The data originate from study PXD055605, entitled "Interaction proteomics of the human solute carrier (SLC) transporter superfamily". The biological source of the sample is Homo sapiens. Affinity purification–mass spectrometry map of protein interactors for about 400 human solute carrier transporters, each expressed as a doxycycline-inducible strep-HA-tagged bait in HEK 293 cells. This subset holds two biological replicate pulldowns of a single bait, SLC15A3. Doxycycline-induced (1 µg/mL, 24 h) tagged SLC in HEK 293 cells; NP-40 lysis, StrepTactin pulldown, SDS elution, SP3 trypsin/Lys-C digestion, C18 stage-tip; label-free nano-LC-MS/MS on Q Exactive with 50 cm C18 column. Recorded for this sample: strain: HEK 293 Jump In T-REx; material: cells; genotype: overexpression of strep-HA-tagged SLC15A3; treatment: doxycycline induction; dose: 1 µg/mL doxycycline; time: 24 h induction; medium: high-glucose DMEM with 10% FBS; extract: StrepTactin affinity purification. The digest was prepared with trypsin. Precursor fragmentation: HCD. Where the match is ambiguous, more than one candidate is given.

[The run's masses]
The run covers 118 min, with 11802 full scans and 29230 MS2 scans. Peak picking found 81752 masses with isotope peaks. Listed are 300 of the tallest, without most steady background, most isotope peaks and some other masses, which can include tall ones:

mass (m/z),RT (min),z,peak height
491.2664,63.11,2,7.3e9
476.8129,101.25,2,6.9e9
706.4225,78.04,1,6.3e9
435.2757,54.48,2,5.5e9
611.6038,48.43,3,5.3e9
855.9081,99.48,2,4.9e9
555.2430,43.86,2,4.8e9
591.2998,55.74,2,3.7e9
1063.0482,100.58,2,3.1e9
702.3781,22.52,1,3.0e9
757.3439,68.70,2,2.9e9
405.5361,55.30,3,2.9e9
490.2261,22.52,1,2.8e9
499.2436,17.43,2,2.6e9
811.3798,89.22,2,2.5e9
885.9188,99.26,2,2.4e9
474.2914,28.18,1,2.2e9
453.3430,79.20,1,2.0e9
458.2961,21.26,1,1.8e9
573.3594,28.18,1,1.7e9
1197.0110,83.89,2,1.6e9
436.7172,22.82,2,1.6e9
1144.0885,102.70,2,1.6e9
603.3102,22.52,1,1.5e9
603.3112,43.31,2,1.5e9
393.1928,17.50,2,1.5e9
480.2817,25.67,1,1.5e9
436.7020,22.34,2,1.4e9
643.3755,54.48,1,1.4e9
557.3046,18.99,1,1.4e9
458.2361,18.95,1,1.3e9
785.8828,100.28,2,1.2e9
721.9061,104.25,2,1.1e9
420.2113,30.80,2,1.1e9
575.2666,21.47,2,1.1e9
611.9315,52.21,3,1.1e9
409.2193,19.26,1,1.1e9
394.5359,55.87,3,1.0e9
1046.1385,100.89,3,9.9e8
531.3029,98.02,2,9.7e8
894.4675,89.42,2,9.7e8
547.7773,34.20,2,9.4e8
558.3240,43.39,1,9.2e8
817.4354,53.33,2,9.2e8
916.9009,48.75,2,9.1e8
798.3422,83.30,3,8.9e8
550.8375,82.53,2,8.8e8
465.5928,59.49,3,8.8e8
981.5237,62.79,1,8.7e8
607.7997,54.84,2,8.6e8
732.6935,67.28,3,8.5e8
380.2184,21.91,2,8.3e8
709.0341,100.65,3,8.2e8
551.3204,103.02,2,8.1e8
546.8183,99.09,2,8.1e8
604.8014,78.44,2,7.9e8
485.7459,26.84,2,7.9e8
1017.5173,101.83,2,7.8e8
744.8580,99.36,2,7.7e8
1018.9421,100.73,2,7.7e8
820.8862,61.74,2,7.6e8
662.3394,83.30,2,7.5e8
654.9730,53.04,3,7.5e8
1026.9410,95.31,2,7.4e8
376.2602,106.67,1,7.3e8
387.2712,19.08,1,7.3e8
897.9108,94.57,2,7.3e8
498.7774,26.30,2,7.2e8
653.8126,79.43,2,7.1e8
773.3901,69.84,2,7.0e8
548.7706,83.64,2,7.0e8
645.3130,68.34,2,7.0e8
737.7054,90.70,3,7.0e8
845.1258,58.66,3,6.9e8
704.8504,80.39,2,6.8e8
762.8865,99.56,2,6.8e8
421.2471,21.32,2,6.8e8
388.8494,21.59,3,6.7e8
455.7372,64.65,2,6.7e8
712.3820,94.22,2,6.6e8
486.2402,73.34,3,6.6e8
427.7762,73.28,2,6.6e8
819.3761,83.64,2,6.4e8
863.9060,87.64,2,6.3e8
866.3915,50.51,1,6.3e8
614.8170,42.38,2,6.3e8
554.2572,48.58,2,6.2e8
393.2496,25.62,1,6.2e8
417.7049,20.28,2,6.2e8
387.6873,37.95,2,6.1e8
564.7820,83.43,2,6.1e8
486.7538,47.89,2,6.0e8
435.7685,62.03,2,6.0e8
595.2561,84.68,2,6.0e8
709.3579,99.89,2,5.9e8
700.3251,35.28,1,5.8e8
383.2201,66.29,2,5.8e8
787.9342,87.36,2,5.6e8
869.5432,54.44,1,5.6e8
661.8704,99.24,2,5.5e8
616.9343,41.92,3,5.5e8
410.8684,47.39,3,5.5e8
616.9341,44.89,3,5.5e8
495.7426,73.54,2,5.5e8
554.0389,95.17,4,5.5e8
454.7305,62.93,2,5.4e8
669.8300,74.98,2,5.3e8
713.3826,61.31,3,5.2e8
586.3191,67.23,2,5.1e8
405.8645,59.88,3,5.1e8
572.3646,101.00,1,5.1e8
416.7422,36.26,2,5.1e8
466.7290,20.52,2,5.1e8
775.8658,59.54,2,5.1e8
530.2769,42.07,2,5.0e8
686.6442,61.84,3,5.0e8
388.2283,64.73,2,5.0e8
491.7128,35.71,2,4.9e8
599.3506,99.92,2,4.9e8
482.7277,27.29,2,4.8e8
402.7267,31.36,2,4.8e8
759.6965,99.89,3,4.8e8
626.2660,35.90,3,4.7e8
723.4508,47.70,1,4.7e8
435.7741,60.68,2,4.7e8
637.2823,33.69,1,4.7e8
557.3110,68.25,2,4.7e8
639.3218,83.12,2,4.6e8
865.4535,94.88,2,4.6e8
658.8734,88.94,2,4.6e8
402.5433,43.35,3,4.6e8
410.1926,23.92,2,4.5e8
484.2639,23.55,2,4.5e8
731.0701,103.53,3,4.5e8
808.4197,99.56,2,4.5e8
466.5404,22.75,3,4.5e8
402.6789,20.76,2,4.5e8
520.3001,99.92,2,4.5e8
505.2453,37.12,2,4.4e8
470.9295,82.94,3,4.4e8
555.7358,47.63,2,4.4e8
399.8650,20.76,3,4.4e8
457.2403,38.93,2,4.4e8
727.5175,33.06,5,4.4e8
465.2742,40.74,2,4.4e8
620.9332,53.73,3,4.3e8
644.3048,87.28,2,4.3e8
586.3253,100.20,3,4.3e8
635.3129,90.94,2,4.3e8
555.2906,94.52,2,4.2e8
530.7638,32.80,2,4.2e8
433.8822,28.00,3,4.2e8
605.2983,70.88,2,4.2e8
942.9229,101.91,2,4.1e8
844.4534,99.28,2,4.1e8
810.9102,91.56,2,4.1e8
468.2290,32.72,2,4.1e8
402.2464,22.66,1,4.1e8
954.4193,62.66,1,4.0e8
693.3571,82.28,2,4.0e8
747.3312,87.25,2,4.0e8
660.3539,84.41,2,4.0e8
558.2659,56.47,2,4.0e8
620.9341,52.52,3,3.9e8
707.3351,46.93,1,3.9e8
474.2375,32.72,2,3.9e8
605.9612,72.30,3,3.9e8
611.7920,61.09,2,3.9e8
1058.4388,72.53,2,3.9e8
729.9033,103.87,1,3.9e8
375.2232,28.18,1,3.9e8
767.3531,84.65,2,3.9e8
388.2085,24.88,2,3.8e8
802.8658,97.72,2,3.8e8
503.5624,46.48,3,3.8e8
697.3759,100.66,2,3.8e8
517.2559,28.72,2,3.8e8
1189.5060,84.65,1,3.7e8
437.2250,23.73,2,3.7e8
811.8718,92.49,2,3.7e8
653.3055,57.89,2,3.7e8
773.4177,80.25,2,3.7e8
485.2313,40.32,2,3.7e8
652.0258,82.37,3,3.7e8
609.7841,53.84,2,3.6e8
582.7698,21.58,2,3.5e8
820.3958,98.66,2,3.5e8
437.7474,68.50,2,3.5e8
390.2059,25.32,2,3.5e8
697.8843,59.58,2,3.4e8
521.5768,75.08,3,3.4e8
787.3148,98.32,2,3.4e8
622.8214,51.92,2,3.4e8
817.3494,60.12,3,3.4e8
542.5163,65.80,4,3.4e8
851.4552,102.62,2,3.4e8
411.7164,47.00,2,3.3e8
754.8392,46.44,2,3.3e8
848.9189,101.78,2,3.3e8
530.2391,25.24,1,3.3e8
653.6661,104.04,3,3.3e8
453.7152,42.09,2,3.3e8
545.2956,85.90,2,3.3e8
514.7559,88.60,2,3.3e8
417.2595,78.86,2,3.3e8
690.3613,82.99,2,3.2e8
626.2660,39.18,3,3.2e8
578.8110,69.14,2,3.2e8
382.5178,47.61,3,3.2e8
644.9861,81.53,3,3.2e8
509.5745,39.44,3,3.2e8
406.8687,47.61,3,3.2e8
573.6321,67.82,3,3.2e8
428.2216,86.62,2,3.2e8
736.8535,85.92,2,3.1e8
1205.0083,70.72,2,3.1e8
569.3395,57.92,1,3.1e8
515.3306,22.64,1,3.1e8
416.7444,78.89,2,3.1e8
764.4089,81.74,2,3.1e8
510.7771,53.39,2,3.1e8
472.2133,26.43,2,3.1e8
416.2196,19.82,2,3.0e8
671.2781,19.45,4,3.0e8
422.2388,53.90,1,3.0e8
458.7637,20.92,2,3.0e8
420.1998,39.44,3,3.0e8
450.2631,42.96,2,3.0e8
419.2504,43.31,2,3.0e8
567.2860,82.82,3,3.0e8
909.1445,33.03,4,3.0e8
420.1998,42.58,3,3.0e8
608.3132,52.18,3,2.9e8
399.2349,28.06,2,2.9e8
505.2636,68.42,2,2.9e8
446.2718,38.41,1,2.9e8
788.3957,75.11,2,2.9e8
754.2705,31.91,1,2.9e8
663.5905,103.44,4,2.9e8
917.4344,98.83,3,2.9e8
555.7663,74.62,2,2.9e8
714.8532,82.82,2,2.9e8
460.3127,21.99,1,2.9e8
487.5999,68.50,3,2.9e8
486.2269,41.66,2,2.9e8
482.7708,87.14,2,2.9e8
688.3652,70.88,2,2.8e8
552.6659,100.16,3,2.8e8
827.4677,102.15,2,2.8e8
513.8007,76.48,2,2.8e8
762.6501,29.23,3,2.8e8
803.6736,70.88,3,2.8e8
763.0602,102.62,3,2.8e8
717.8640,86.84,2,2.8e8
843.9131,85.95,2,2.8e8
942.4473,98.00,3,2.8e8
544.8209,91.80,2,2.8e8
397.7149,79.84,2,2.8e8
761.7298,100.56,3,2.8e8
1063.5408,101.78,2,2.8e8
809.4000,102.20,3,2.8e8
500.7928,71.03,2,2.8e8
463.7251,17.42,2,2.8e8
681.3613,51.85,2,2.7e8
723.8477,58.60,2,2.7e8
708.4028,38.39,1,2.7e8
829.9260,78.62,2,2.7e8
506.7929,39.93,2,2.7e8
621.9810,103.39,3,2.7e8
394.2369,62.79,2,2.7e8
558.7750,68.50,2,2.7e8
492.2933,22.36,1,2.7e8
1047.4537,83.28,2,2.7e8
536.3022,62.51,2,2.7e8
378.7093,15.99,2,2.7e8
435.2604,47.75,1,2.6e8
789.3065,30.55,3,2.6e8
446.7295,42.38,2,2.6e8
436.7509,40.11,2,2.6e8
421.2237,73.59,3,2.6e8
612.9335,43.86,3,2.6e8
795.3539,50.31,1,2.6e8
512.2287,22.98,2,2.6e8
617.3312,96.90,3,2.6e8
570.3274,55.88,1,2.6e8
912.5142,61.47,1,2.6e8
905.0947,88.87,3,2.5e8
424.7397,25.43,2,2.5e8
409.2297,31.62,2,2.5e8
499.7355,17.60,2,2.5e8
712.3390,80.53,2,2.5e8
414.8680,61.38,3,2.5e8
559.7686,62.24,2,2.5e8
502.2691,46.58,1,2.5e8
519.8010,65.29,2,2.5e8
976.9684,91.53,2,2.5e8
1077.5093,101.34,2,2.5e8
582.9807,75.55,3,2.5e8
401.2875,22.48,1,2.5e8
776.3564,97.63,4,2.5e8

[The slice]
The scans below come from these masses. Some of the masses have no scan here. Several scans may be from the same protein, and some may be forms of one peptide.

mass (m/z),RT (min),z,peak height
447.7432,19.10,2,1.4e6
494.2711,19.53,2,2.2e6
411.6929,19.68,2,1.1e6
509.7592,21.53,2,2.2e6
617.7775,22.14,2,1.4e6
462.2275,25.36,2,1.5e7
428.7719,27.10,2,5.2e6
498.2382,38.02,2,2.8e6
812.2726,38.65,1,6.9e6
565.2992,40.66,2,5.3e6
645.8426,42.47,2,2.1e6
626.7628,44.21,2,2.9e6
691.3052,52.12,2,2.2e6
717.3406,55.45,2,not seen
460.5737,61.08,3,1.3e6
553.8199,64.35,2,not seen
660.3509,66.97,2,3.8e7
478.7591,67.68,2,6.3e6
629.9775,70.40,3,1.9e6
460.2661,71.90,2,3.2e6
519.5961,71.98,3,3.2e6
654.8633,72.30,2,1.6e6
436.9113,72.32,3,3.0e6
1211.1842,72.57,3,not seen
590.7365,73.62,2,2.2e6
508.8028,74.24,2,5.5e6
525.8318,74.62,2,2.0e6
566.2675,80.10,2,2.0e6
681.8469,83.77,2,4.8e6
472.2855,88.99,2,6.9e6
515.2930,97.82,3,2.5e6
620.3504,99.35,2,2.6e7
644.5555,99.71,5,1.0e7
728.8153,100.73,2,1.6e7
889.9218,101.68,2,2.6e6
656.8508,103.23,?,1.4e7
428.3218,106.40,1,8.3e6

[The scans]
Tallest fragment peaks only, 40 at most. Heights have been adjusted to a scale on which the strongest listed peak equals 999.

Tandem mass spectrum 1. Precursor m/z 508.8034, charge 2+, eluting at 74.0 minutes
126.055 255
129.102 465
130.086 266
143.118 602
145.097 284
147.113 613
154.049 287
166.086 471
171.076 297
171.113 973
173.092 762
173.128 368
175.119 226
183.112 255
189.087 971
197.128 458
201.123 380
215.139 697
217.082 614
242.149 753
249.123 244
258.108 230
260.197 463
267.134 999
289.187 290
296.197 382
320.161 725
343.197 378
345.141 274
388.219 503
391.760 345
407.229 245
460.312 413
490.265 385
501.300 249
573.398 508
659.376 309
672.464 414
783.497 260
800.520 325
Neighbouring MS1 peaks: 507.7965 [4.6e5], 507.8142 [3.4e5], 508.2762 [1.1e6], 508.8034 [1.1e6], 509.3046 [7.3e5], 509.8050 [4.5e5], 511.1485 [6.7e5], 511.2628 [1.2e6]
Shortlist:
1) SEQVLTVLK 99%
Protein: DNA-dependent protein kinase catalytic subunit (PRKDC, P78527)
Explained peaks:
m/z 129.102: y1-H2O+
m/z 130.086: y1-NH3+
m/z 147.113: y1+
m/z 189.087: a2+
m/z 217.082: b2+
m/z 260.197: y2+
m/z 345.141: b3+
m/z 391.760: y7-H2O++
m/z 460.312: y4+
m/z 573.398: y5+
m/z 672.464: y6+
m/z 783.497: y7-NH3+
m/z 800.520: y7+

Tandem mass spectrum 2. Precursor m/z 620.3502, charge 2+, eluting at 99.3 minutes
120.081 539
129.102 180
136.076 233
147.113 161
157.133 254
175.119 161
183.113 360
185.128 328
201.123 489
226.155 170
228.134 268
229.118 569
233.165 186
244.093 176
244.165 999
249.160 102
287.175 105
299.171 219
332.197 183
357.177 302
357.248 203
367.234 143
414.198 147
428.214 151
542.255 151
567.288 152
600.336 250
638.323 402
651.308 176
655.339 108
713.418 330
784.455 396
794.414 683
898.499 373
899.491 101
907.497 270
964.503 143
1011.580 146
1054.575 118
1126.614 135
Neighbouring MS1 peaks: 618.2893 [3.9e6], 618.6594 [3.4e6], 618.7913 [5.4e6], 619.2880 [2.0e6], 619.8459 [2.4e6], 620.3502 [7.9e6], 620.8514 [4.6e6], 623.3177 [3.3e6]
Shortlist:
1) LENIAKTEPPK 80%
2) INAENEVPILK 10%
Different peptides fit this precursor.
Protein: Interleukin-31 receptor subunit alpha (IL31RA, Q8NI17), if the peptide is right
Explained peaks for the first candidate:
m/z 129.102: y1-H2O+
m/z 147.113: y1+
m/z 226.155: y2-H2O+
m/z 244.165: y2+
m/z 357.177: b3+
m/z 899.491: b8+
m/z 1126.614: y10+

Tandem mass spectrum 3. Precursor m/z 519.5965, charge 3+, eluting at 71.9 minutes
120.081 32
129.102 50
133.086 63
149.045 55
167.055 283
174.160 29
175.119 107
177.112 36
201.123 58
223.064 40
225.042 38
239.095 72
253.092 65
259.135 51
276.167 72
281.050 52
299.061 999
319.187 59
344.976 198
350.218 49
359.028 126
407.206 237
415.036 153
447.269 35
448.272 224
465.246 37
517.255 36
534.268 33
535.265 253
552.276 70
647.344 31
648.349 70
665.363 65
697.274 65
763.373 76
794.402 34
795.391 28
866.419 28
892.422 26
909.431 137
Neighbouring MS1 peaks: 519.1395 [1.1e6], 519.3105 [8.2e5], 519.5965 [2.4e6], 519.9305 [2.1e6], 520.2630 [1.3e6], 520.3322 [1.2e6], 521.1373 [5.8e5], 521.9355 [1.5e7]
Shortlist:
1) LVHDSLEDLQMTR 99%
Protein: Polyamine-transporting ATPase 13A3 (ATP13A3, Q9H7F0)
Explained peaks:
m/z 175.119: y1+
m/z 276.167: y2+
m/z 350.218: b3+
m/z 407.206: y3+
m/z 465.246: b4+
m/z 517.255: y4-H2O+
m/z 534.268: b5-H2O+
m/z 535.265: y4+
m/z 552.276: b5+
m/z 647.344: b6-H2O+
m/z 648.349: y5+
m/z 665.363: b6+
m/z 763.373: y6+
m/z 794.402: b7+
m/z 892.422: y7+
m/z 909.431: b8+

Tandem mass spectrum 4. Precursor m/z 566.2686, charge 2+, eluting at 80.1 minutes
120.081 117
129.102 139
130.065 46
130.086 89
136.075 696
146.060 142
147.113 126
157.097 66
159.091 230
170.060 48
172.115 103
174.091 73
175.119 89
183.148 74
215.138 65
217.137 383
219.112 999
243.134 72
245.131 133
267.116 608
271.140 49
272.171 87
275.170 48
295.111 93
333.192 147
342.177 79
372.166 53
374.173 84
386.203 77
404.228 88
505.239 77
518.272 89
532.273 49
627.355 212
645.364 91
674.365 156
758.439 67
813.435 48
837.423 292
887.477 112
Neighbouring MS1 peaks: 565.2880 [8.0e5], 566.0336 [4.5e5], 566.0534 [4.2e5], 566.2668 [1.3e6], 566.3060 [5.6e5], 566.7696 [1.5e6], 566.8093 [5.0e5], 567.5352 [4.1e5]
Shortlist:
1) YMYGVNAWK 99%
Protein: Zinc finger MYM-type protein 4 (ZMYM4, Q5VZL5)
Explained peaks:
m/z 129.102: y1-H2O+
m/z 130.086: y1-NH3+
m/z 136.075: immonium Y
m/z 147.113: y1+
m/z 157.097: internal GV
m/z 159.091: immonium W
m/z 267.116: a2+
m/z 271.140: internal GVN
m/z 295.111: b2+
m/z 333.192: y2+
m/z 342.177: internal GVNA
m/z 372.166: internal NAW
m/z 404.228: y3+
m/z 518.272: y4+
m/z 674.365: y6+
m/z 837.423: y7+
Likely co-fragmented peptide: MLEILEQQK/2 at m/z 566.31, with b2+ 245.131, y2+ 275.170, b3+ 374.173, y4+ 532.273, y6+ 758.439, y7+ 887.477

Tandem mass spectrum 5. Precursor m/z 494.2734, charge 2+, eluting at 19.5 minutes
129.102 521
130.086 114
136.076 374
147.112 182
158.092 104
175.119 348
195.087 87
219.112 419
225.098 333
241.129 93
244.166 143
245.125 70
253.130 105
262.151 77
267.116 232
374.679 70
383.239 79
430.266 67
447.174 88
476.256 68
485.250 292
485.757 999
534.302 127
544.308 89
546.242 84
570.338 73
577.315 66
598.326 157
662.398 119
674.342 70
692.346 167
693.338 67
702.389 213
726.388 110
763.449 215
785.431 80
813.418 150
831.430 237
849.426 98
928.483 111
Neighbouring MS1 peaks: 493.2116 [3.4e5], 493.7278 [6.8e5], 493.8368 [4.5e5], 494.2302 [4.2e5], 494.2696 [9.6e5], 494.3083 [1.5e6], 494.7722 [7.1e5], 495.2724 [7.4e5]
Shortlist:
1) REAQLQSR 90%
Protein: Large ribosomal subunit protein mL55 (MRPL55, Q7Z7F7)
Explained peaks:
m/z 158.092: y1-NH3+
m/z 175.119: y1+
m/z 245.125: y2-NH3+
m/z 262.151: y2+
m/z 485.250: b4+
m/z 485.757: p-NH3++
m/z 570.338: a5+
m/z 598.326: b5+
m/z 702.389: y6+
m/z 726.388: b6+
m/z 785.431: a7+
m/z 813.418: b7+
m/z 831.430: y7+

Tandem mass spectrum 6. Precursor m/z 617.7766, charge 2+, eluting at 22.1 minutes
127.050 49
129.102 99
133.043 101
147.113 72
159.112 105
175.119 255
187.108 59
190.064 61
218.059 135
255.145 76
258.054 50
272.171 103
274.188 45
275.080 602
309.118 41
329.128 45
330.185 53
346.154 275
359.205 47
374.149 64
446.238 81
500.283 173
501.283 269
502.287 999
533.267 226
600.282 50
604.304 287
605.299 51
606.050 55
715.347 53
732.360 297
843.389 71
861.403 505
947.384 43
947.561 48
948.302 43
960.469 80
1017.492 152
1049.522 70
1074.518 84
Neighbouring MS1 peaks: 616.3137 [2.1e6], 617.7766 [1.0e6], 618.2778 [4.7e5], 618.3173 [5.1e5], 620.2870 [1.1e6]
Shortlist:
1) C[Carbamidomethyl]GGVEQASSSPR 99%
Protein: Zinc finger MYM-type protein 4 (ZMYM4, Q5VZL5)
Explained peaks:
m/z 133.043: a1+
m/z 175.119: y1+
m/z 190.064: a2+
m/z 218.059: b2+
m/z 255.145: y2-NH3+
m/z 272.171: y2+
m/z 275.080: b3+
m/z 346.154: a4+
m/z 359.205: y3+
m/z 374.149: b4+
m/z 446.238: y4+
m/z 533.267: y5+
m/z 604.304: y6+
m/z 732.360: y7+
m/z 843.389: y8-H2O+
m/z 861.403: y8+
m/z 960.469: y9+
m/z 1017.492: y10+
m/z 1074.518: y11+

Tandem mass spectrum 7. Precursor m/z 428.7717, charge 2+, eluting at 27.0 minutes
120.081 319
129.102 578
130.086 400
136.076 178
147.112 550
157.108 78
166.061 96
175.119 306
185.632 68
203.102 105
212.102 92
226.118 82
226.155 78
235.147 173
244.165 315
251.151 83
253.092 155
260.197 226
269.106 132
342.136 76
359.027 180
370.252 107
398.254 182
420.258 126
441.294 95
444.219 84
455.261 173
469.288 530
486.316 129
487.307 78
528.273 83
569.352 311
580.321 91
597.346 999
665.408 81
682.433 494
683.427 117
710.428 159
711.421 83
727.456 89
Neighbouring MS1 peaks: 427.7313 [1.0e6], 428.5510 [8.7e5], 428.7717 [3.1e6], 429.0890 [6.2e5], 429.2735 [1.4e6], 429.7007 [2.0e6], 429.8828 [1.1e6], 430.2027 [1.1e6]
Shortlist:
1) RQIAQLK 90%
Protein: Chondroitin sulfate N-acetylgalactosaminyltransferase 2 (CSGALNACT2, Q8N6G5) (or a close relative)
Explained peaks:
m/z 129.102: y1-H2O+
m/z 130.086: y1-NH3+
m/z 147.112: y1+
m/z 235.147: b4++
m/z 260.197: y2+
m/z 370.252: a3+
m/z 398.254: b3+
m/z 420.258: p-NH3++
m/z 441.294: a4+
m/z 469.288: b4+
m/z 569.352: a5+
m/z 580.321: b5-NH3+
m/z 597.346: b5+
m/z 682.433: a6+
m/z 710.428: b6+

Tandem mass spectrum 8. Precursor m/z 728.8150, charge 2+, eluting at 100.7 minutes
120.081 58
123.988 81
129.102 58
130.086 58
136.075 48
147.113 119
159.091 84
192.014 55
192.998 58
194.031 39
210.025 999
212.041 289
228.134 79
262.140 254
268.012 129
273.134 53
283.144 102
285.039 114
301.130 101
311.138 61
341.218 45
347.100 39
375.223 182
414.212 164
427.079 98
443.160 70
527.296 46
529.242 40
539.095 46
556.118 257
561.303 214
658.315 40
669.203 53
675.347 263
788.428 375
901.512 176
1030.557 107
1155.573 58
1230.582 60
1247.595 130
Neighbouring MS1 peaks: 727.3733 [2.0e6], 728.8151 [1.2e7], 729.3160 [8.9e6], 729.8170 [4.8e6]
Shortlist: unknown

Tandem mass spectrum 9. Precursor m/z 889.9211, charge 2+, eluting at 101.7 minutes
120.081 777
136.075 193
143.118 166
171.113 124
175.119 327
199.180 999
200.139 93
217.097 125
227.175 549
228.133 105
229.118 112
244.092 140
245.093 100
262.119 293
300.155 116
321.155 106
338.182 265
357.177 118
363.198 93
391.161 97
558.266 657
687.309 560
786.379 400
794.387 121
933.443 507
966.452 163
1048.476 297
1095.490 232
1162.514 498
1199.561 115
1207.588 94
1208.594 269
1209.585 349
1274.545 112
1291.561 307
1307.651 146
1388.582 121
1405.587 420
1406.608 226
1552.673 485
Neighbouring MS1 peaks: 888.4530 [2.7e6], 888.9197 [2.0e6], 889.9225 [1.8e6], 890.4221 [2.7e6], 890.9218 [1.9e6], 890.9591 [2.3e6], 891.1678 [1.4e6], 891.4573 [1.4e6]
Shortlist:
1) LIFNENDFVEGYYR 99%
Protein: Chondroitin sulfate N-acetylgalactosaminyltransferase 2 (CSGALNACT2, Q8N6G5)
Explained peaks:
m/z 120.081: immonium F
m/z 136.075: immonium Y
m/z 175.119: y1+
m/z 199.180: a2+
m/z 227.175: b2+
m/z 229.118: internal VE
m/z 244.092: internal NE
m/z 262.119: internal FN
m/z 321.155: y2-NH3+
m/z 338.182: y2+
m/z 391.161: internal FNE
m/z 558.266: y4+
m/z 687.309: y5+
m/z 786.379: y6+
m/z 933.443: y7+
m/z 1048.476: y8+
m/z 1162.514: y9+
m/z 1291.561: y10+
m/z 1388.582: y11-NH3+
m/z 1405.587: y11+
m/z 1552.673: y12+

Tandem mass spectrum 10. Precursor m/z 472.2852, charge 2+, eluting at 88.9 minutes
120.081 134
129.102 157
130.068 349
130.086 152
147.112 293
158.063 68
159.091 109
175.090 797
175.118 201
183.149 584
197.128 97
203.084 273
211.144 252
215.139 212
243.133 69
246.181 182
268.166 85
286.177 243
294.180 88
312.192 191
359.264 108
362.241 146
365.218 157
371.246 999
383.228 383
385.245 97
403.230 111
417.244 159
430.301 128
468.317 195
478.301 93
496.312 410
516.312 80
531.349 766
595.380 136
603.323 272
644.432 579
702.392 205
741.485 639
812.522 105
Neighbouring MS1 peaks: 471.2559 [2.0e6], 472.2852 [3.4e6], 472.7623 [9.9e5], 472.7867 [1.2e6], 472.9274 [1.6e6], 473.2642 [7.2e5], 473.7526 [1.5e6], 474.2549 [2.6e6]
Shortlist:
1) MAPLTALVK 99%
Protein: DNA-dependent protein kinase catalytic subunit (PRKDC, P78527)
Explained peaks:
m/z 129.102: y1-H2O+
m/z 130.086: y1-NH3+
m/z 147.112: y1+
m/z 175.090: a2+
m/z 183.149: internal PL-CO
m/z 197.128: internal LT-H2O
m/z 203.084: b2+
m/z 211.144: internal PL
m/z 215.139: internal LT
m/z 246.181: y2+
m/z 268.166: internal LTA-H2O
m/z 286.177: internal LTA
m/z 294.180: internal PLT-H2O
m/z 312.192: internal PLT
m/z 359.264: y3+
m/z 362.241: y7-H2O++
m/z 371.246: y7++
m/z 383.228: internal APLT
m/z 385.245: internal TALV
m/z 430.301: y4+
m/z 496.312: internal PLTAL
m/z 531.349: y5+
m/z 595.380: internal PLTALV
m/z 644.432: y6+
m/z 741.485: y7+
m/z 812.522: y8+

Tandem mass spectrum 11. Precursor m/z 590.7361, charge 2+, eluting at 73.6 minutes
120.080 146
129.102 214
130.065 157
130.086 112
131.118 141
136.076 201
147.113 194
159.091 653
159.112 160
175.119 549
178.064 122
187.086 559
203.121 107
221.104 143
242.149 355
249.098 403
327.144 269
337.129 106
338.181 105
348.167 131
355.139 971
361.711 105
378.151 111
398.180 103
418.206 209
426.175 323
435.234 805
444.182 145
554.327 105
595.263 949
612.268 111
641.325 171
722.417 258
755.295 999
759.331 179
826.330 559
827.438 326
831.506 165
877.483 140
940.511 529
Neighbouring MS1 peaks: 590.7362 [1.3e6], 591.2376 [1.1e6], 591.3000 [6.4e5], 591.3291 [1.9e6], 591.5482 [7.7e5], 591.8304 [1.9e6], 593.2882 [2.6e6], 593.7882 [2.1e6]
Shortlist:
1) [Gln->pyro-Glu]-QGWAC[Carbamidomethyl]C[Carbamidomethyl]PYR 99%
Protein: Progranulin (GRN, P28799)
Explained peaks:
m/z 136.076: immonium Y
m/z 159.091: immonium W
m/z 175.119: y1+
m/z 327.144: a3+
m/z 337.129: b3-H2O+
m/z 338.181: y2+
m/z 355.139: b3+
m/z 378.151: y5++
m/z 398.180: a4+
m/z 418.206: y3-NH3+
m/z 426.175: b4+
m/z 435.234: y3+
m/z 595.263: y4+
m/z 755.295: y5+
m/z 826.330: y6+

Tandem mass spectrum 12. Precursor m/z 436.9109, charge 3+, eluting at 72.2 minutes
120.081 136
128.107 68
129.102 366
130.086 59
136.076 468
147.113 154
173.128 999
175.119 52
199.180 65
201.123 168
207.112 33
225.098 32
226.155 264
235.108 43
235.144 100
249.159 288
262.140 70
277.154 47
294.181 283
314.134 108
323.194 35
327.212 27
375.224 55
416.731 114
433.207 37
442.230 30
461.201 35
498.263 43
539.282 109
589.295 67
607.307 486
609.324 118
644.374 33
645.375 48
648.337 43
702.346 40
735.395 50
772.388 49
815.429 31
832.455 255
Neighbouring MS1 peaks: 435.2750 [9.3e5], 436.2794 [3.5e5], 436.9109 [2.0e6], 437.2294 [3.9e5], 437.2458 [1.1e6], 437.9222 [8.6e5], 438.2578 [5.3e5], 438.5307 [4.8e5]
Shortlist:
1) SILYPKPTDFK 99%
Protein: Polyamine-transporting ATPase 13A3 (ATP13A3, Q9H7F0)
Explained peaks:
m/z 120.081: immonium F
m/z 129.102: y1-H2O+
m/z 130.086: y1-NH3+
m/z 136.076: immonium Y
m/z 147.113: y1+
m/z 173.128: a2+
m/z 201.123: b2+
m/z 226.155: internal PK
m/z 277.154: y2-NH3+
m/z 294.181: y2+
m/z 314.134: internal PTD
m/z 416.731: y7++
m/z 442.230: internal KPTD
m/z 461.201: internal PTDF
m/z 498.263: y8++
m/z 539.282: internal PKPTD
m/z 589.295: y5-H2O+
m/z 607.307: y5+
m/z 815.429: y7-NH3+
m/z 832.455: y7+

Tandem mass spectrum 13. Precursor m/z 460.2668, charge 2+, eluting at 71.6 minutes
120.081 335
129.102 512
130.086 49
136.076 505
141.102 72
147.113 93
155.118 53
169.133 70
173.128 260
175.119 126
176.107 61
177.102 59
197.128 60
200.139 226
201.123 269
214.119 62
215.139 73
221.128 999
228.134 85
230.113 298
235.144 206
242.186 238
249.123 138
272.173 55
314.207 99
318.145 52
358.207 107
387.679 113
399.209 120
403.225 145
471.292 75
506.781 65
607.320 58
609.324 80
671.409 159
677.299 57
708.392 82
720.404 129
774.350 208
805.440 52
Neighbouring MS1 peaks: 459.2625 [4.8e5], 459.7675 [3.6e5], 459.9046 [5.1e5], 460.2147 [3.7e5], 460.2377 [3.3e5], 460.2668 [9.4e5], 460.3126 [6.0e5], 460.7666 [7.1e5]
Shortlist:
1) KVVDPFSK 35%
2) KLAPEFSK 20%
3) LPVDIAYK as its M+1 isotope 15%
Different peptides fit this precursor.
Protein: Small ribosomal subunit protein eS1 (RPS3A, P61247), if the peptide is right
Explained peaks for the first candidate:
m/z 120.081: immonium F
m/z 129.102: y1-H2O+
m/z 130.086: y1-NH3+
m/z 147.113: y1+

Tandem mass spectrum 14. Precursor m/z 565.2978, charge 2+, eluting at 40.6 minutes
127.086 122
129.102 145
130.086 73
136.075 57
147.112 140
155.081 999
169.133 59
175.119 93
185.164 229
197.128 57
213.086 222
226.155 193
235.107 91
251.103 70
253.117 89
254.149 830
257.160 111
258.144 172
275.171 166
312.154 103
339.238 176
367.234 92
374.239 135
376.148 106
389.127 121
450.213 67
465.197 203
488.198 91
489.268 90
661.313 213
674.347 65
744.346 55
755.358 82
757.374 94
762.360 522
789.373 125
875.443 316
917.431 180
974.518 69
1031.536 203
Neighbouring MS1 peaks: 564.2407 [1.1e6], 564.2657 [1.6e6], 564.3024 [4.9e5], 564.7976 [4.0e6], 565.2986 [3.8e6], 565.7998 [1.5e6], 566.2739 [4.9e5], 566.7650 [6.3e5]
Shortlist:
1) VIQDEQLER 65%
2) NLLDEELQR 20%
Different peptides fit this precursor.
Protein: Transmembrane protein 266 (TMEM266, Q2M3C6), if the peptide is right
Explained peaks for the first candidate:
m/z 175.119: y1+
m/z 185.164: a2+
m/z 450.213: y7-H2O++
m/z 674.347: y5+
m/z 789.373: y6+
m/z 917.431: y7+
Likely co-fragmented peptide: PGVITGDDVQK/2 at m/z 564.80, with y1+ 147.112, b2+ 155.081, b3+ 254.149, y2+ 275.171, b4+ 367.234, y3+ 374.239, y4+ 489.268, y6+ 661.313, b8+ 755.358, y7+ 762.360, y8+ 875.443, y9+ 974.518, y10+ 1031.536

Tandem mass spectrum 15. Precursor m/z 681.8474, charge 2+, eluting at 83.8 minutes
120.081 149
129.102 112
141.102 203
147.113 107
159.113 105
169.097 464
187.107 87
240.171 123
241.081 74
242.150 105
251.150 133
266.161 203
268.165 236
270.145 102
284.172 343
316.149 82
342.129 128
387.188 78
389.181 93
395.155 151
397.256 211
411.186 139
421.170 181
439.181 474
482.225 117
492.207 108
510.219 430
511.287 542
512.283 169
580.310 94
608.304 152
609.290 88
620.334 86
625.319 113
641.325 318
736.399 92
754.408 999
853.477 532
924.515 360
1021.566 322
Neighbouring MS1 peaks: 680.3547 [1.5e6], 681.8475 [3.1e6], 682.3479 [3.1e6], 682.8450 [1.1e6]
Shortlist:
1) [Gln->pyro-Glu]-QETPAVLEDLHK 99%
Protein: Polyamine-transporting ATPase 13A3 (ATP13A3, Q9H7F0)
Explained peaks:
m/z 129.102: y1-H2O+
m/z 141.102: internal PA-CO
m/z 147.113: y1+
m/z 169.097: internal PA
m/z 241.081: b2+
m/z 251.150: internal LH
m/z 266.161: y2-H2O+
m/z 268.165: internal PAV
m/z 270.145: internal TPA
m/z 284.172: y2+
m/z 342.129: b3+
m/z 397.256: y3+
m/z 411.186: a4+
m/z 421.170: b4-H2O+
m/z 439.181: b4+
m/z 482.225: a5+
m/z 492.207: b5-H2O+
m/z 510.219: b5+
m/z 511.287: y9++
m/z 512.283: y4+
m/z 609.290: b6+
m/z 625.319: internal PAVLED
m/z 641.325: y5+
m/z 736.399: y6-H2O+
m/z 754.408: y6+
m/z 853.477: y7+
m/z 924.515: y8+
m/z 1021.566: y9+

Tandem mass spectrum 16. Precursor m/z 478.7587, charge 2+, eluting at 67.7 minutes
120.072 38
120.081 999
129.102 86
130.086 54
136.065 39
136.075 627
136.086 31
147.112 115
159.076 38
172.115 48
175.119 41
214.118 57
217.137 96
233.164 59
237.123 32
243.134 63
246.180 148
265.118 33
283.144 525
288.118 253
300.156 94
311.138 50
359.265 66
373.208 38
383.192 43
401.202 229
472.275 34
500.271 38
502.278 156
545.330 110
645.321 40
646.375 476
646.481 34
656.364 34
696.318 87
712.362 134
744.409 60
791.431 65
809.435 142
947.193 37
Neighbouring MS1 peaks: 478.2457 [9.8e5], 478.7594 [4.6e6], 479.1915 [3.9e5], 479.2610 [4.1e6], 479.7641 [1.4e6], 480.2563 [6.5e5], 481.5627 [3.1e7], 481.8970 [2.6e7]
Shortlist:
1) FYTGELVK 99%
Protein: Polyamine-transporting ATPase 13A3 (ATP13A3, Q9H7F0)
Explained peaks:
m/z 120.081: immonium F
m/z 129.102: y1-H2O+
m/z 130.086: y1-NH3+
m/z 136.075: immonium Y
m/z 147.112: y1+
m/z 159.076: internal TG
m/z 237.123: internal YT-CO
m/z 243.134: internal EL
m/z 246.180: y2+
m/z 265.118: internal YT
m/z 283.144: a2+
m/z 288.118: internal TGE
m/z 300.156: internal GEL
m/z 311.138: b2+
m/z 359.265: y3+
m/z 401.202: internal TGEL
m/z 545.330: y5+
m/z 646.375: y6+
m/z 791.431: y7-H2O+
m/z 809.435: y7+

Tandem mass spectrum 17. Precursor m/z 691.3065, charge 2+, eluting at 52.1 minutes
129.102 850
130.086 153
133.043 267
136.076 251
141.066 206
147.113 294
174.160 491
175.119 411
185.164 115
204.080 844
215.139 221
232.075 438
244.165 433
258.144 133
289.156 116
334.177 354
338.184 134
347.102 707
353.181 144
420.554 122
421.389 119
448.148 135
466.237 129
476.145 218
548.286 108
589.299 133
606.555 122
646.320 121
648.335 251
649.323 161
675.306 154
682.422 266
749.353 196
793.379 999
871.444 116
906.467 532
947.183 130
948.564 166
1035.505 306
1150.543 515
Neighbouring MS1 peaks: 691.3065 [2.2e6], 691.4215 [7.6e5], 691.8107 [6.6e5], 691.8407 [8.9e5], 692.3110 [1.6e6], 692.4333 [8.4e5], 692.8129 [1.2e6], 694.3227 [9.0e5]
Shortlist:
1) C[Carbamidomethyl]ADELTPEQYR 99%
Protein: Chondroitin sulfate N-acetylgalactosaminyltransferase 2 (CSGALNACT2, Q8N6G5)
Explained peaks:
m/z 133.043: a1+
m/z 136.076: immonium Y
m/z 175.119: y1+
m/z 204.080: a2+
m/z 215.139: internal LT
m/z 232.075: b2+
m/z 338.184: y2+
m/z 347.102: b3+
m/z 448.148: a4+
m/z 466.237: y3+
m/z 476.145: b4+
m/z 675.306: y5-NH3+
m/z 793.379: y6+
m/z 906.467: y7+
m/z 1035.505: y8+
m/z 1150.543: y9+

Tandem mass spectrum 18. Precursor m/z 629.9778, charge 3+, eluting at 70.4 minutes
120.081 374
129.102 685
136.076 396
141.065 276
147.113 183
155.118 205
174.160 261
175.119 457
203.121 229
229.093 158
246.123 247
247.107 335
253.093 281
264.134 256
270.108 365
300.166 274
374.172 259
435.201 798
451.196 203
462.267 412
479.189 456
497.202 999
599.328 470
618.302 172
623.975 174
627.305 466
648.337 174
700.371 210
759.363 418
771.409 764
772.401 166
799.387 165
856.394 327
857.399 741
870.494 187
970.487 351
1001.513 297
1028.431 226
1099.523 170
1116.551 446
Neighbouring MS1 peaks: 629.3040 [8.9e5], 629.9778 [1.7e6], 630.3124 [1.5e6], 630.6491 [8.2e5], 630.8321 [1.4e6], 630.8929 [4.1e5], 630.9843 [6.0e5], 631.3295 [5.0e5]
Shortlist:
1) QYVMLHDMVATHSTVR 99%
Protein: Polyamine-transporting ATPase 13A3 (ATP13A3, Q9H7F0)
Explained peaks:
m/z 136.076: immonium Y
m/z 175.119: y1+
m/z 253.093: internal HD
m/z 264.134: a2+
m/z 300.166: y5++
m/z 374.172: b3-NH3+
m/z 435.201: b7-H2O++
m/z 462.267: y4+
m/z 599.328: y5+
m/z 618.302: b5-NH3+
m/z 623.975: p-H2O+++
m/z 627.305: y11++
m/z 700.371: y6+
m/z 771.409: y7+
m/z 857.399: b15++
m/z 1001.513: y9+
m/z 1116.551: y10+

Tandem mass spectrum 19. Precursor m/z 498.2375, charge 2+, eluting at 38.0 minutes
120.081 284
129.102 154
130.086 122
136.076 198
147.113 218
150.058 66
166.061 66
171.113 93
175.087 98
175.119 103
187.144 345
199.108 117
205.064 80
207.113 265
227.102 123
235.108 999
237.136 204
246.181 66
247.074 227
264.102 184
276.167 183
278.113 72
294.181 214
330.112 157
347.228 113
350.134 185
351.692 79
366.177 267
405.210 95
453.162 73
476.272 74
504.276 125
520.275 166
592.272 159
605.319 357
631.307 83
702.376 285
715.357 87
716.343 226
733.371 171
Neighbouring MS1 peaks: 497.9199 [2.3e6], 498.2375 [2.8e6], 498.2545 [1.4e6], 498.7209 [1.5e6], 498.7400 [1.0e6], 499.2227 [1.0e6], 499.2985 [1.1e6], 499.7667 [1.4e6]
Shortlist:
1) DFQEETVK 99%
Protein: La-related protein 1 (LARP1, Q6PKG0)
Explained peaks:
m/z 120.081: immonium F
m/z 129.102: y1-H2O+
m/z 130.086: y1-NH3+
m/z 147.113: y1+
m/z 235.108: a2+
m/z 246.181: y2+
m/z 347.228: y3+
m/z 476.272: y4+
m/z 605.319: y5+
m/z 715.357: y6-H2O+
m/z 716.343: y6-NH3+
m/z 733.371: y6+
Likely co-fragmented peptide: VHEPEPTPTVETR/3 at m/z 497.92, with y1+ 175.119, b2+ 237.136, y2+ 276.167, b3+ 366.177, y3+ 405.210, y4+ 504.276, b5+ 592.272, y6+ 702.376

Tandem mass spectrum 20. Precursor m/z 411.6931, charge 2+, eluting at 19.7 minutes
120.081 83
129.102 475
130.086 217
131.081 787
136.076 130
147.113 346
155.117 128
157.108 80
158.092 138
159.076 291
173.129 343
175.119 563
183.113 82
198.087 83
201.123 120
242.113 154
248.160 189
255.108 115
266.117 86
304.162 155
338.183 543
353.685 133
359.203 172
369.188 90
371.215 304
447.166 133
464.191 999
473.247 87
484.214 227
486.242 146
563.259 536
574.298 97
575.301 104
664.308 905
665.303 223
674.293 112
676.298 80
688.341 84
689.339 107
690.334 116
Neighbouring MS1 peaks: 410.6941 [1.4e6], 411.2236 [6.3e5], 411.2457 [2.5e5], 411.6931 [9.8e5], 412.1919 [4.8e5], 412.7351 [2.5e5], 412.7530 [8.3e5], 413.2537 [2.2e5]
Shortlist:
1) SATVC[Carbamidomethyl]ER 99%
Protein: Stromal cell-derived factor 2 (SDF2, Q99470)
Explained peaks:
m/z 131.081: a2+
m/z 157.108: y1-H2O+
m/z 158.092: y1-NH3+
m/z 159.076: b2+
m/z 173.129: internal TV-CO
m/z 175.119: y1+
m/z 183.113: internal TV-H2O
m/z 201.123: internal TV
m/z 242.113: b3-H2O+
m/z 304.162: y2+
m/z 447.166: y3-NH3+
m/z 464.191: y3+
m/z 563.259: y4+
m/z 664.308: y5+
Likely co-fragmented peptide: MNTNPSR/2 at m/z 410.19, with y3+ 359.203, y4+ 473.247, y5+ 574.298, y6+ 688.341

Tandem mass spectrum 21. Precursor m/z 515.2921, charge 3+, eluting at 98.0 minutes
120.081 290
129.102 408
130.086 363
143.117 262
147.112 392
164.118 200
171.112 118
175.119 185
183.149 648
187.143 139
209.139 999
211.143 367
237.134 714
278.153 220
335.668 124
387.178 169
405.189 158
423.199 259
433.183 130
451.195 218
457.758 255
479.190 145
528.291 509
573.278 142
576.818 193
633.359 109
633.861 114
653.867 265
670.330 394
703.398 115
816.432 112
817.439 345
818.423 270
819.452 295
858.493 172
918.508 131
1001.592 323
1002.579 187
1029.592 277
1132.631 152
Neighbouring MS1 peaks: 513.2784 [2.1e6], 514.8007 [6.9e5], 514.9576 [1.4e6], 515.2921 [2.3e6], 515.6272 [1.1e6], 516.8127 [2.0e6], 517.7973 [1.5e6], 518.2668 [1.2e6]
Shortlist:
1) HVTLFRPFGPLMK as its M+1 isotope 99%
Protein: Chondroitin sulfate N-acetylgalactosaminyltransferase 2 (CSGALNACT2, Q8N6G5)
Explained peaks:
m/z 120.081: immonium F
m/z 129.102: y1-H2O+
m/z 130.086: y1-NH3+
m/z 147.112: y1+
m/z 209.139: a2+
m/z 237.134: b2+
m/z 278.153: y2+
m/z 528.291: b9++
m/z 576.818: b10++
m/z 633.359: b11++
m/z 633.861: b11++ iso1
m/z 653.867: y11++
m/z 703.398: y12++

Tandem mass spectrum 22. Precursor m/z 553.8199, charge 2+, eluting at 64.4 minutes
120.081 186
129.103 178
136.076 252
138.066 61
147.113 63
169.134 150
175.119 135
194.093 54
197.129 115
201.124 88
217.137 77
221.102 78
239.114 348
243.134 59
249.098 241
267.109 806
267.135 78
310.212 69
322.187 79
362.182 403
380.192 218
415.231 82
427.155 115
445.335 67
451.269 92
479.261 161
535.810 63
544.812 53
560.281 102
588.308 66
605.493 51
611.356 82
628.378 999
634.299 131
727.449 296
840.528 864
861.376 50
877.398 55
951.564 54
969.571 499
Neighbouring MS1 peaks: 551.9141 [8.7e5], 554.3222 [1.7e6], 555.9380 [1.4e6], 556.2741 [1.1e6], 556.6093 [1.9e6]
Shortlist:
1) HELVPVLGSR 70%
2) HEIVPKDIR 25%
Different peptides fit this precursor.
Protein: MARVEL domain-containing protein 1 (MARVELD1, Q9BSK0), if the peptide is right
Explained peaks for the first candidate:
m/z 169.134: internal VP-CO
m/z 175.119: y1+
m/z 197.129: internal VP
m/z 239.114: a2+
m/z 243.134: internal EL
m/z 249.098: b2-H2O+
m/z 267.109: b2+
m/z 310.212: internal LVP
m/z 362.182: b3-H2O+
m/z 380.192: b3+
m/z 415.231: y4-NH3+
m/z 451.269: a4+
m/z 479.261: b4+
m/z 544.812: p-H2O++
m/z 611.356: y6-NH3+
m/z 628.378: y6+
m/z 727.449: y7+
m/z 840.528: y8+
m/z 951.564: y9-H2O+
m/z 969.571: y9+

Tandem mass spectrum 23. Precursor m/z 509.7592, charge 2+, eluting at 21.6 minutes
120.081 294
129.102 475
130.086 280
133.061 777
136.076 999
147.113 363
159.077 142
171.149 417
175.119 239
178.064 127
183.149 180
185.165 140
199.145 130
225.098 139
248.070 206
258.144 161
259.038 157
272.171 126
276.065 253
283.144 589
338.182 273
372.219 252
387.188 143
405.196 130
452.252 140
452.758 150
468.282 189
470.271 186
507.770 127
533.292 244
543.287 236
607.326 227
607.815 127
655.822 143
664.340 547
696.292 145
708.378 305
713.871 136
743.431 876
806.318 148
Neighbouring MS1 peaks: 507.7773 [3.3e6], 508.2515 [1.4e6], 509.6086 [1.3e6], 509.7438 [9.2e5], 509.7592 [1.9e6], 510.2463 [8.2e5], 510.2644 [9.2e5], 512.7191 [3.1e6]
Shortlist:
1) YFTHHSVK 99%
Protein: Polyamine-transporting ATPase 13A3 (ATP13A3, Q9H7F0)
Explained peaks:
m/z 120.081: immonium F
m/z 129.102: y1-H2O+
m/z 130.086: y1-NH3+
m/z 136.076: immonium Y
m/z 147.113: y1+
m/z 283.144: a2+
m/z 470.271: y4+
m/z 607.326: y5+
m/z 708.378: y6+

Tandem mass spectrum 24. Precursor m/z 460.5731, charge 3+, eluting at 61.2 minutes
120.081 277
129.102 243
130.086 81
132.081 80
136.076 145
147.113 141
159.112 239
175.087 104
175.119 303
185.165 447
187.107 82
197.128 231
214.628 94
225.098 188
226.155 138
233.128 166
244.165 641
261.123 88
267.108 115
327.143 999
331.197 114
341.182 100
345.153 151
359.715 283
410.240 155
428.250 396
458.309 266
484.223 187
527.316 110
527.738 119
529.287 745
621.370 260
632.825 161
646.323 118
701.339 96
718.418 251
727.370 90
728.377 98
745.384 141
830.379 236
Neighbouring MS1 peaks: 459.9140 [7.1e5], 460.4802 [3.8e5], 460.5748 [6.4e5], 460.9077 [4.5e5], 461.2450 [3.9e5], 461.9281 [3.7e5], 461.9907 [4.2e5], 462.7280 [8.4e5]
Shortlist:
1) LVISHEGDPAWR 99%
Protein: Pecanex-like protein 3 (PCNX3, Q9H6A9)
Explained peaks:
m/z 175.119: y1+
m/z 185.165: a2+
m/z 484.223: y8++
m/z 527.738: y9++
m/z 529.287: y4+
m/z 701.339: y6+
m/z 830.379: y7+

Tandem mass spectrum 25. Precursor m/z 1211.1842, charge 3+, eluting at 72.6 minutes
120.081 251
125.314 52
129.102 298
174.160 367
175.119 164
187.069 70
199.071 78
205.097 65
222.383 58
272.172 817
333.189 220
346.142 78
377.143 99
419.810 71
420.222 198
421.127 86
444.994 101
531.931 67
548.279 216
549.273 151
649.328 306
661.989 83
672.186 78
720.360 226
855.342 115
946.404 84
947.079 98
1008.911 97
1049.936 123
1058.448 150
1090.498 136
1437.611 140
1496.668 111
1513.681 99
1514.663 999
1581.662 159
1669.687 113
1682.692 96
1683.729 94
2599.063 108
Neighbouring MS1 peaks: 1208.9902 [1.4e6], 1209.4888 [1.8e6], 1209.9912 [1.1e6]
Shortlist:
1) SYYGSYYRGLGYGC[Carbamidomethyl]GGFGGLGYGYGC[Carbamidomethyl]GC[Carbamidomethyl]GSFRR 30%
2) DAGYEYLC[Carbamidomethyl]IDDC[Carbamidomethyl]WM[Oxidation]APQRDSEGRLQADPQR 5%
Different peptides fit this precursor.
Explained peaks for the first candidate:
m/z 120.081: immonium F
m/z 175.119: y1+
m/z 946.404: b17-NH3++
m/z 1682.692: y31-NH3++

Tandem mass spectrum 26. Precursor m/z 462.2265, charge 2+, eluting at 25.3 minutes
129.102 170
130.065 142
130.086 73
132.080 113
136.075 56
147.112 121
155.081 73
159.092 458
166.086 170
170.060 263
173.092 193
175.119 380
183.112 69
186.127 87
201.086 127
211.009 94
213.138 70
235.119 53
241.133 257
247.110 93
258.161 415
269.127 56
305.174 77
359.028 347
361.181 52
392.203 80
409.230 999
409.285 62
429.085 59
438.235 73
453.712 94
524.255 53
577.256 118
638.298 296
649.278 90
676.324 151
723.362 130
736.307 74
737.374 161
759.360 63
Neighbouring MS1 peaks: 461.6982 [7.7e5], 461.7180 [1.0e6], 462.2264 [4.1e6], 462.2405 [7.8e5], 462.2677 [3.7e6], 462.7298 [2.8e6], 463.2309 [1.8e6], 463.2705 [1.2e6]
Shortlist:
1) WVNDPHR 99%
Protein: Golgi phosphoprotein 3 (GOLPH3, Q9H4A6)
Explained peaks:
m/z 159.092: immonium W
m/z 175.119: y1+
m/z 235.119: internal PH
m/z 258.161: a2+
m/z 392.203: y3-NH3+
m/z 409.230: y3+
m/z 453.712: p-NH3++
m/z 524.255: y4+
m/z 638.298: y5+
m/z 737.374: y6+

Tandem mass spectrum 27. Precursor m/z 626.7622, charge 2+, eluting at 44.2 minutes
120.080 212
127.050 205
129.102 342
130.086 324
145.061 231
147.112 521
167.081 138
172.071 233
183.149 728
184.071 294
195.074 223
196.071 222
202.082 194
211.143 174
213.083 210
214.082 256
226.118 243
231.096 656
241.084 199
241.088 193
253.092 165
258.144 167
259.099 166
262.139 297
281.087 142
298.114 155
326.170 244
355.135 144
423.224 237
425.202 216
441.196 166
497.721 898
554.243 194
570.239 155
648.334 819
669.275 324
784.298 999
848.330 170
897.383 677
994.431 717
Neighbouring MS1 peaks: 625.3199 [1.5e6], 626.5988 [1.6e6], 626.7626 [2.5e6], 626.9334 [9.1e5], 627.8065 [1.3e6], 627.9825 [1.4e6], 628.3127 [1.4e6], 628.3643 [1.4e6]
Shortlist:
1) EEPLDDEYDK 99%
Protein: Zinc finger MYM-type protein 4 (ZMYM4, Q5VZL5)
Explained peaks:
m/z 129.102: y1-H2O+
m/z 130.086: y1-NH3+
m/z 147.112: y1+
m/z 183.149: internal PL-CO
m/z 211.143: internal PL
m/z 231.096: a2+
m/z 241.084: b2-H2O+
m/z 262.139: y2+
m/z 326.170: internal PLD
m/z 425.202: y3+
m/z 441.196: internal PLDD
m/z 497.721: y8++
m/z 554.243: y4+
m/z 570.239: internal PLDDE
m/z 669.275: y5+
m/z 784.298: y6+
m/z 897.383: y7+
m/z 994.431: y8+

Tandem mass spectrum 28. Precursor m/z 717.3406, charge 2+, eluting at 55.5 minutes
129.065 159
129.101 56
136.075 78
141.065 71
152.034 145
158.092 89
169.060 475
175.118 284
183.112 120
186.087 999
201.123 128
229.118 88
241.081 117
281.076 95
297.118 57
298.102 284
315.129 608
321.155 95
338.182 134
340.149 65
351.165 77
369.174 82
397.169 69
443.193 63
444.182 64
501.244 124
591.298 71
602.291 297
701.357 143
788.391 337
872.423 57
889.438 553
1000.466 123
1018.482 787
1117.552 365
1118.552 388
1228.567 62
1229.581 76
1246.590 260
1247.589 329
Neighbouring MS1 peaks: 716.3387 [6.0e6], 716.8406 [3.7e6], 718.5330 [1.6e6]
Shortlist: no peptide assigned
Several fragments fit a peptide of similar m/z: GQEVETSVTYYR/2 at m/z 716.34, with y1+ 175.118, b2+ 186.087, b3+ 315.129, y2+ 338.182, y3+ 501.244, y4+ 602.291, y5+ 701.357, y6+ 788.391, y7+ 889.438, y8+ 1018.482, y9+ 1117.552, y10+ 1246.590

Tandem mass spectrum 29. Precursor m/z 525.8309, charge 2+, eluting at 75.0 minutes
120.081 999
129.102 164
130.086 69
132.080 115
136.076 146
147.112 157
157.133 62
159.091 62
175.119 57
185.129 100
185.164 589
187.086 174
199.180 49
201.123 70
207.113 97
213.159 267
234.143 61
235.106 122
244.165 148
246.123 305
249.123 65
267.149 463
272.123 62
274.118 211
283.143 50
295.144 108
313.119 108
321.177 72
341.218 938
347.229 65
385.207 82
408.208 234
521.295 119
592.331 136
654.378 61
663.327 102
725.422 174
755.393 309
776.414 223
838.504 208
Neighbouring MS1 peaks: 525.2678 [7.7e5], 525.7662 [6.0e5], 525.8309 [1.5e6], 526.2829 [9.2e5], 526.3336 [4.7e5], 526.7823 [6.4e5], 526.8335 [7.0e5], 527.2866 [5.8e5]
Shortlist:
1) VIIAEALPPK 99%
Protein: Polyamine-transporting ATPase 13A3 (ATP13A3, Q9H7F0)
Explained peaks:
m/z 129.102: y1-H2O+
m/z 130.086: y1-NH3+
m/z 147.112: y1+
m/z 185.164: a2+
m/z 213.159: b2+
m/z 244.165: y2+
m/z 272.123: internal AEA
m/z 341.218: y3+
m/z 385.207: internal IAEA
m/z 654.378: y6+
m/z 725.422: y7+
m/z 838.504: y8+

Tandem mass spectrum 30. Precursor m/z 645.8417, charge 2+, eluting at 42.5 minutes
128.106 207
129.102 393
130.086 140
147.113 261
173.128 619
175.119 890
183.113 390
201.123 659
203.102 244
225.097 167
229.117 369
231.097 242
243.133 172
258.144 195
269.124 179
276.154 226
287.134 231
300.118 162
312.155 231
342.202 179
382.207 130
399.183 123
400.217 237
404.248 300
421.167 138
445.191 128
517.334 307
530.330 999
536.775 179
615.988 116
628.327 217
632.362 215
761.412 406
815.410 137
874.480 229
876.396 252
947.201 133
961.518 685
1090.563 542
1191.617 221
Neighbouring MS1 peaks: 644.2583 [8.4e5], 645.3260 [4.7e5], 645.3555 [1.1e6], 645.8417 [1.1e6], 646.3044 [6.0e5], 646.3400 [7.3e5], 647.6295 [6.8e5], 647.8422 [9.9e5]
Shortlist:
1) VTESIEDIKEK 99%
Protein: Zinc finger MYM-type protein 4 (ZMYM4, Q5VZL5)
Explained peaks:
m/z 129.102: y1-H2O+
m/z 130.086: y1-NH3+
m/z 147.113: y1+
m/z 173.128: a2+
m/z 183.113: b2-H2O+
m/z 201.123: b2+
m/z 203.102: internal TE-CO
m/z 229.117: internal DI
m/z 231.097: internal TE
m/z 243.133: internal IE
m/z 258.144: y2-H2O+
m/z 276.154: y2+
m/z 312.155: b3-H2O+
m/z 399.183: b4-H2O+
m/z 404.248: y3+
m/z 445.191: internal SIED
m/z 517.334: y4+
m/z 536.775: y9-H2O++
m/z 632.362: y5+
m/z 761.412: y6+
m/z 874.480: y7+
m/z 961.518: y8+
m/z 1090.563: y9+
m/z 1191.617: y10+

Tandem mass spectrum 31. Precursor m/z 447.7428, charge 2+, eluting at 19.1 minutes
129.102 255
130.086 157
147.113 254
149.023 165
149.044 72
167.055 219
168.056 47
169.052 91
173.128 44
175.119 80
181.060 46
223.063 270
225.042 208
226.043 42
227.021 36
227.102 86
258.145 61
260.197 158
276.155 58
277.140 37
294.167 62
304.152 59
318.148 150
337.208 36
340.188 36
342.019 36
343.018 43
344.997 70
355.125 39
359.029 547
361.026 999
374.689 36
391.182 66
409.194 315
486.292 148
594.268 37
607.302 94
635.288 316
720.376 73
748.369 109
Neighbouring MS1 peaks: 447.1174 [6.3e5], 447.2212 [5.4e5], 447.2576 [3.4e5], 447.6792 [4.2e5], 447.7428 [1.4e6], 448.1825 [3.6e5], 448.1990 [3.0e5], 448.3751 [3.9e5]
Shortlist:
1) HRDPELK 95%
Protein: DnaJ homolog subfamily C member 11 (DNAJC11, Q9NVH1)
Explained peaks:
m/z 129.102: y1-H2O+
m/z 130.086: y1-NH3+
m/z 147.113: y1+
m/z 260.197: y2+
m/z 276.155: b2-H2O+
m/z 277.140: b2-NH3+
m/z 294.167: b2+
m/z 318.148: b5++
m/z 340.188: internal PEL
m/z 374.689: b6++
m/z 391.182: b3-H2O+
m/z 409.194: b3+
m/z 486.292: y4+
m/z 635.288: b5+
m/z 720.376: a6+
m/z 748.369: b6+

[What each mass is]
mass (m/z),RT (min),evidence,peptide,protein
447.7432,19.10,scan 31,HRDPELK,DNAJC11
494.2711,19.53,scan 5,REAQLQSR,MRPL55
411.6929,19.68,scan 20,SATVC[Carbamidomethyl]ER,SDF2
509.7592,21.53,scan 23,YFTHHSVK,ATP13A3
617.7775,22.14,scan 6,C[Carbamidomethyl]GGVEQASSSPR,ZMYM4
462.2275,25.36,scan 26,WVNDPHR,GOLPH3
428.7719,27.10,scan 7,RQIAQLK,CSGALNACT2 (or a close relative)
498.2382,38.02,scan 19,DFQEETVK,LARP1
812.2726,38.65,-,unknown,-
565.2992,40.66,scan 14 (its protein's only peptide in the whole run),VIQDEQLER (uncertain),"TMEM266, if the peptide is right (rests on one peptide)"
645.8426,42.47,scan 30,VTESIEDIKEK,ZMYM4
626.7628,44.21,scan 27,EEPLDDEYDK,ZMYM4
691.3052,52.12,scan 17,C[Carbamidomethyl]ADELTPEQYR,CSGALNACT2
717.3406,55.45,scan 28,unknown,-
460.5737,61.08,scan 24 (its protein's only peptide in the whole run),LVISHEGDPAWR,PCNX3 (rests on one peptide)
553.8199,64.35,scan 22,HELVPVLGSR (uncertain),"MARVELD1, if the peptide is right"
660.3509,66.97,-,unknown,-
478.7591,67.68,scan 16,FYTGELVK,ATP13A3
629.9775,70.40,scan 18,QYVMLHDMVATHSTVR,ATP13A3
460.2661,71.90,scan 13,KVVDPFSK (only a guess),"RPS3A, if the peptide is right"
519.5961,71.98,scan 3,LVHDSLEDLQMTR,ATP13A3
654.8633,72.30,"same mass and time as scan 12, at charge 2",SILYPKPTDFK,ATP13A3
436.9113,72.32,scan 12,SILYPKPTDFK,ATP13A3
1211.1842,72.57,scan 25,SYYGSYYRGLGYGC[Carbamidomethyl]GGFGGLGYGYGC[Carbamidomethyl]GC[Carbamidomethyl]GSFRR (only a guess),-
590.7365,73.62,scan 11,[Gln->pyro-Glu]-QGWAC[Carbamidomethyl]C[Carbamidomethyl]PYR,GRN
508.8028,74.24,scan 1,SEQVLTVLK,PRKDC
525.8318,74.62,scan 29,VIIAEALPPK,ATP13A3
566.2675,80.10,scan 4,YMYGVNAWK,ZMYM4
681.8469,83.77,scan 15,[Gln->pyro-Glu]-QETPAVLEDLHK,ATP13A3
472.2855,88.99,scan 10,MAPLTALVK,PRKDC
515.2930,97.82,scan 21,HVTLFRPFGPLMK as its M+1 isotope,CSGALNACT2
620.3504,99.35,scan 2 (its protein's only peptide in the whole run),LENIAKTEPPK (uncertain),"IL31RA, if the peptide is right (rests on one peptide)"
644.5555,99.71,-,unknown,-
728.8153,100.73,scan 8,unknown,-
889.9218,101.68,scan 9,LIFNENDFVEGYYR,CSGALNACT2
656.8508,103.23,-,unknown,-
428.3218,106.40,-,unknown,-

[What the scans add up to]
- Scans 1 and 10: 2 peptides of DNA-dependent protein kinase catalytic subunit (PRKDC, P78527). These scans cover residues 2094-2102 and 3294-3302 of its 4128 residues.
- Scans 3, 12, 15, 16, 18, 23 and 29: 7 peptides of Polyamine-transporting ATPase 13A3 (ATP13A3, Q9H7F0). These scans cover residues 139-146, 256-271, 370-377, 395-405, 728-739, 771-780 and 813-825 of its 1226 residues.
- Scans 4, 6, 27 and 30: 4 peptides of Zinc finger MYM-type protein 4 (ZMYM4, Q5VZL5). These scans cover residues 251-260, 1027-1037, 1207-1215 and 1232-1243 of its 1548 residues.
- Scans 7, 9, 17 and 21: 4 peptides of Chondroitin sulfate N-acetylgalactosaminyltransferase 2 (CSGALNACT2, Q8N6G5). These scans cover residues 77-83, 211-224, 247-259 and 490-500 of its 542 residues. 1 of the peptides could also come from a close relative.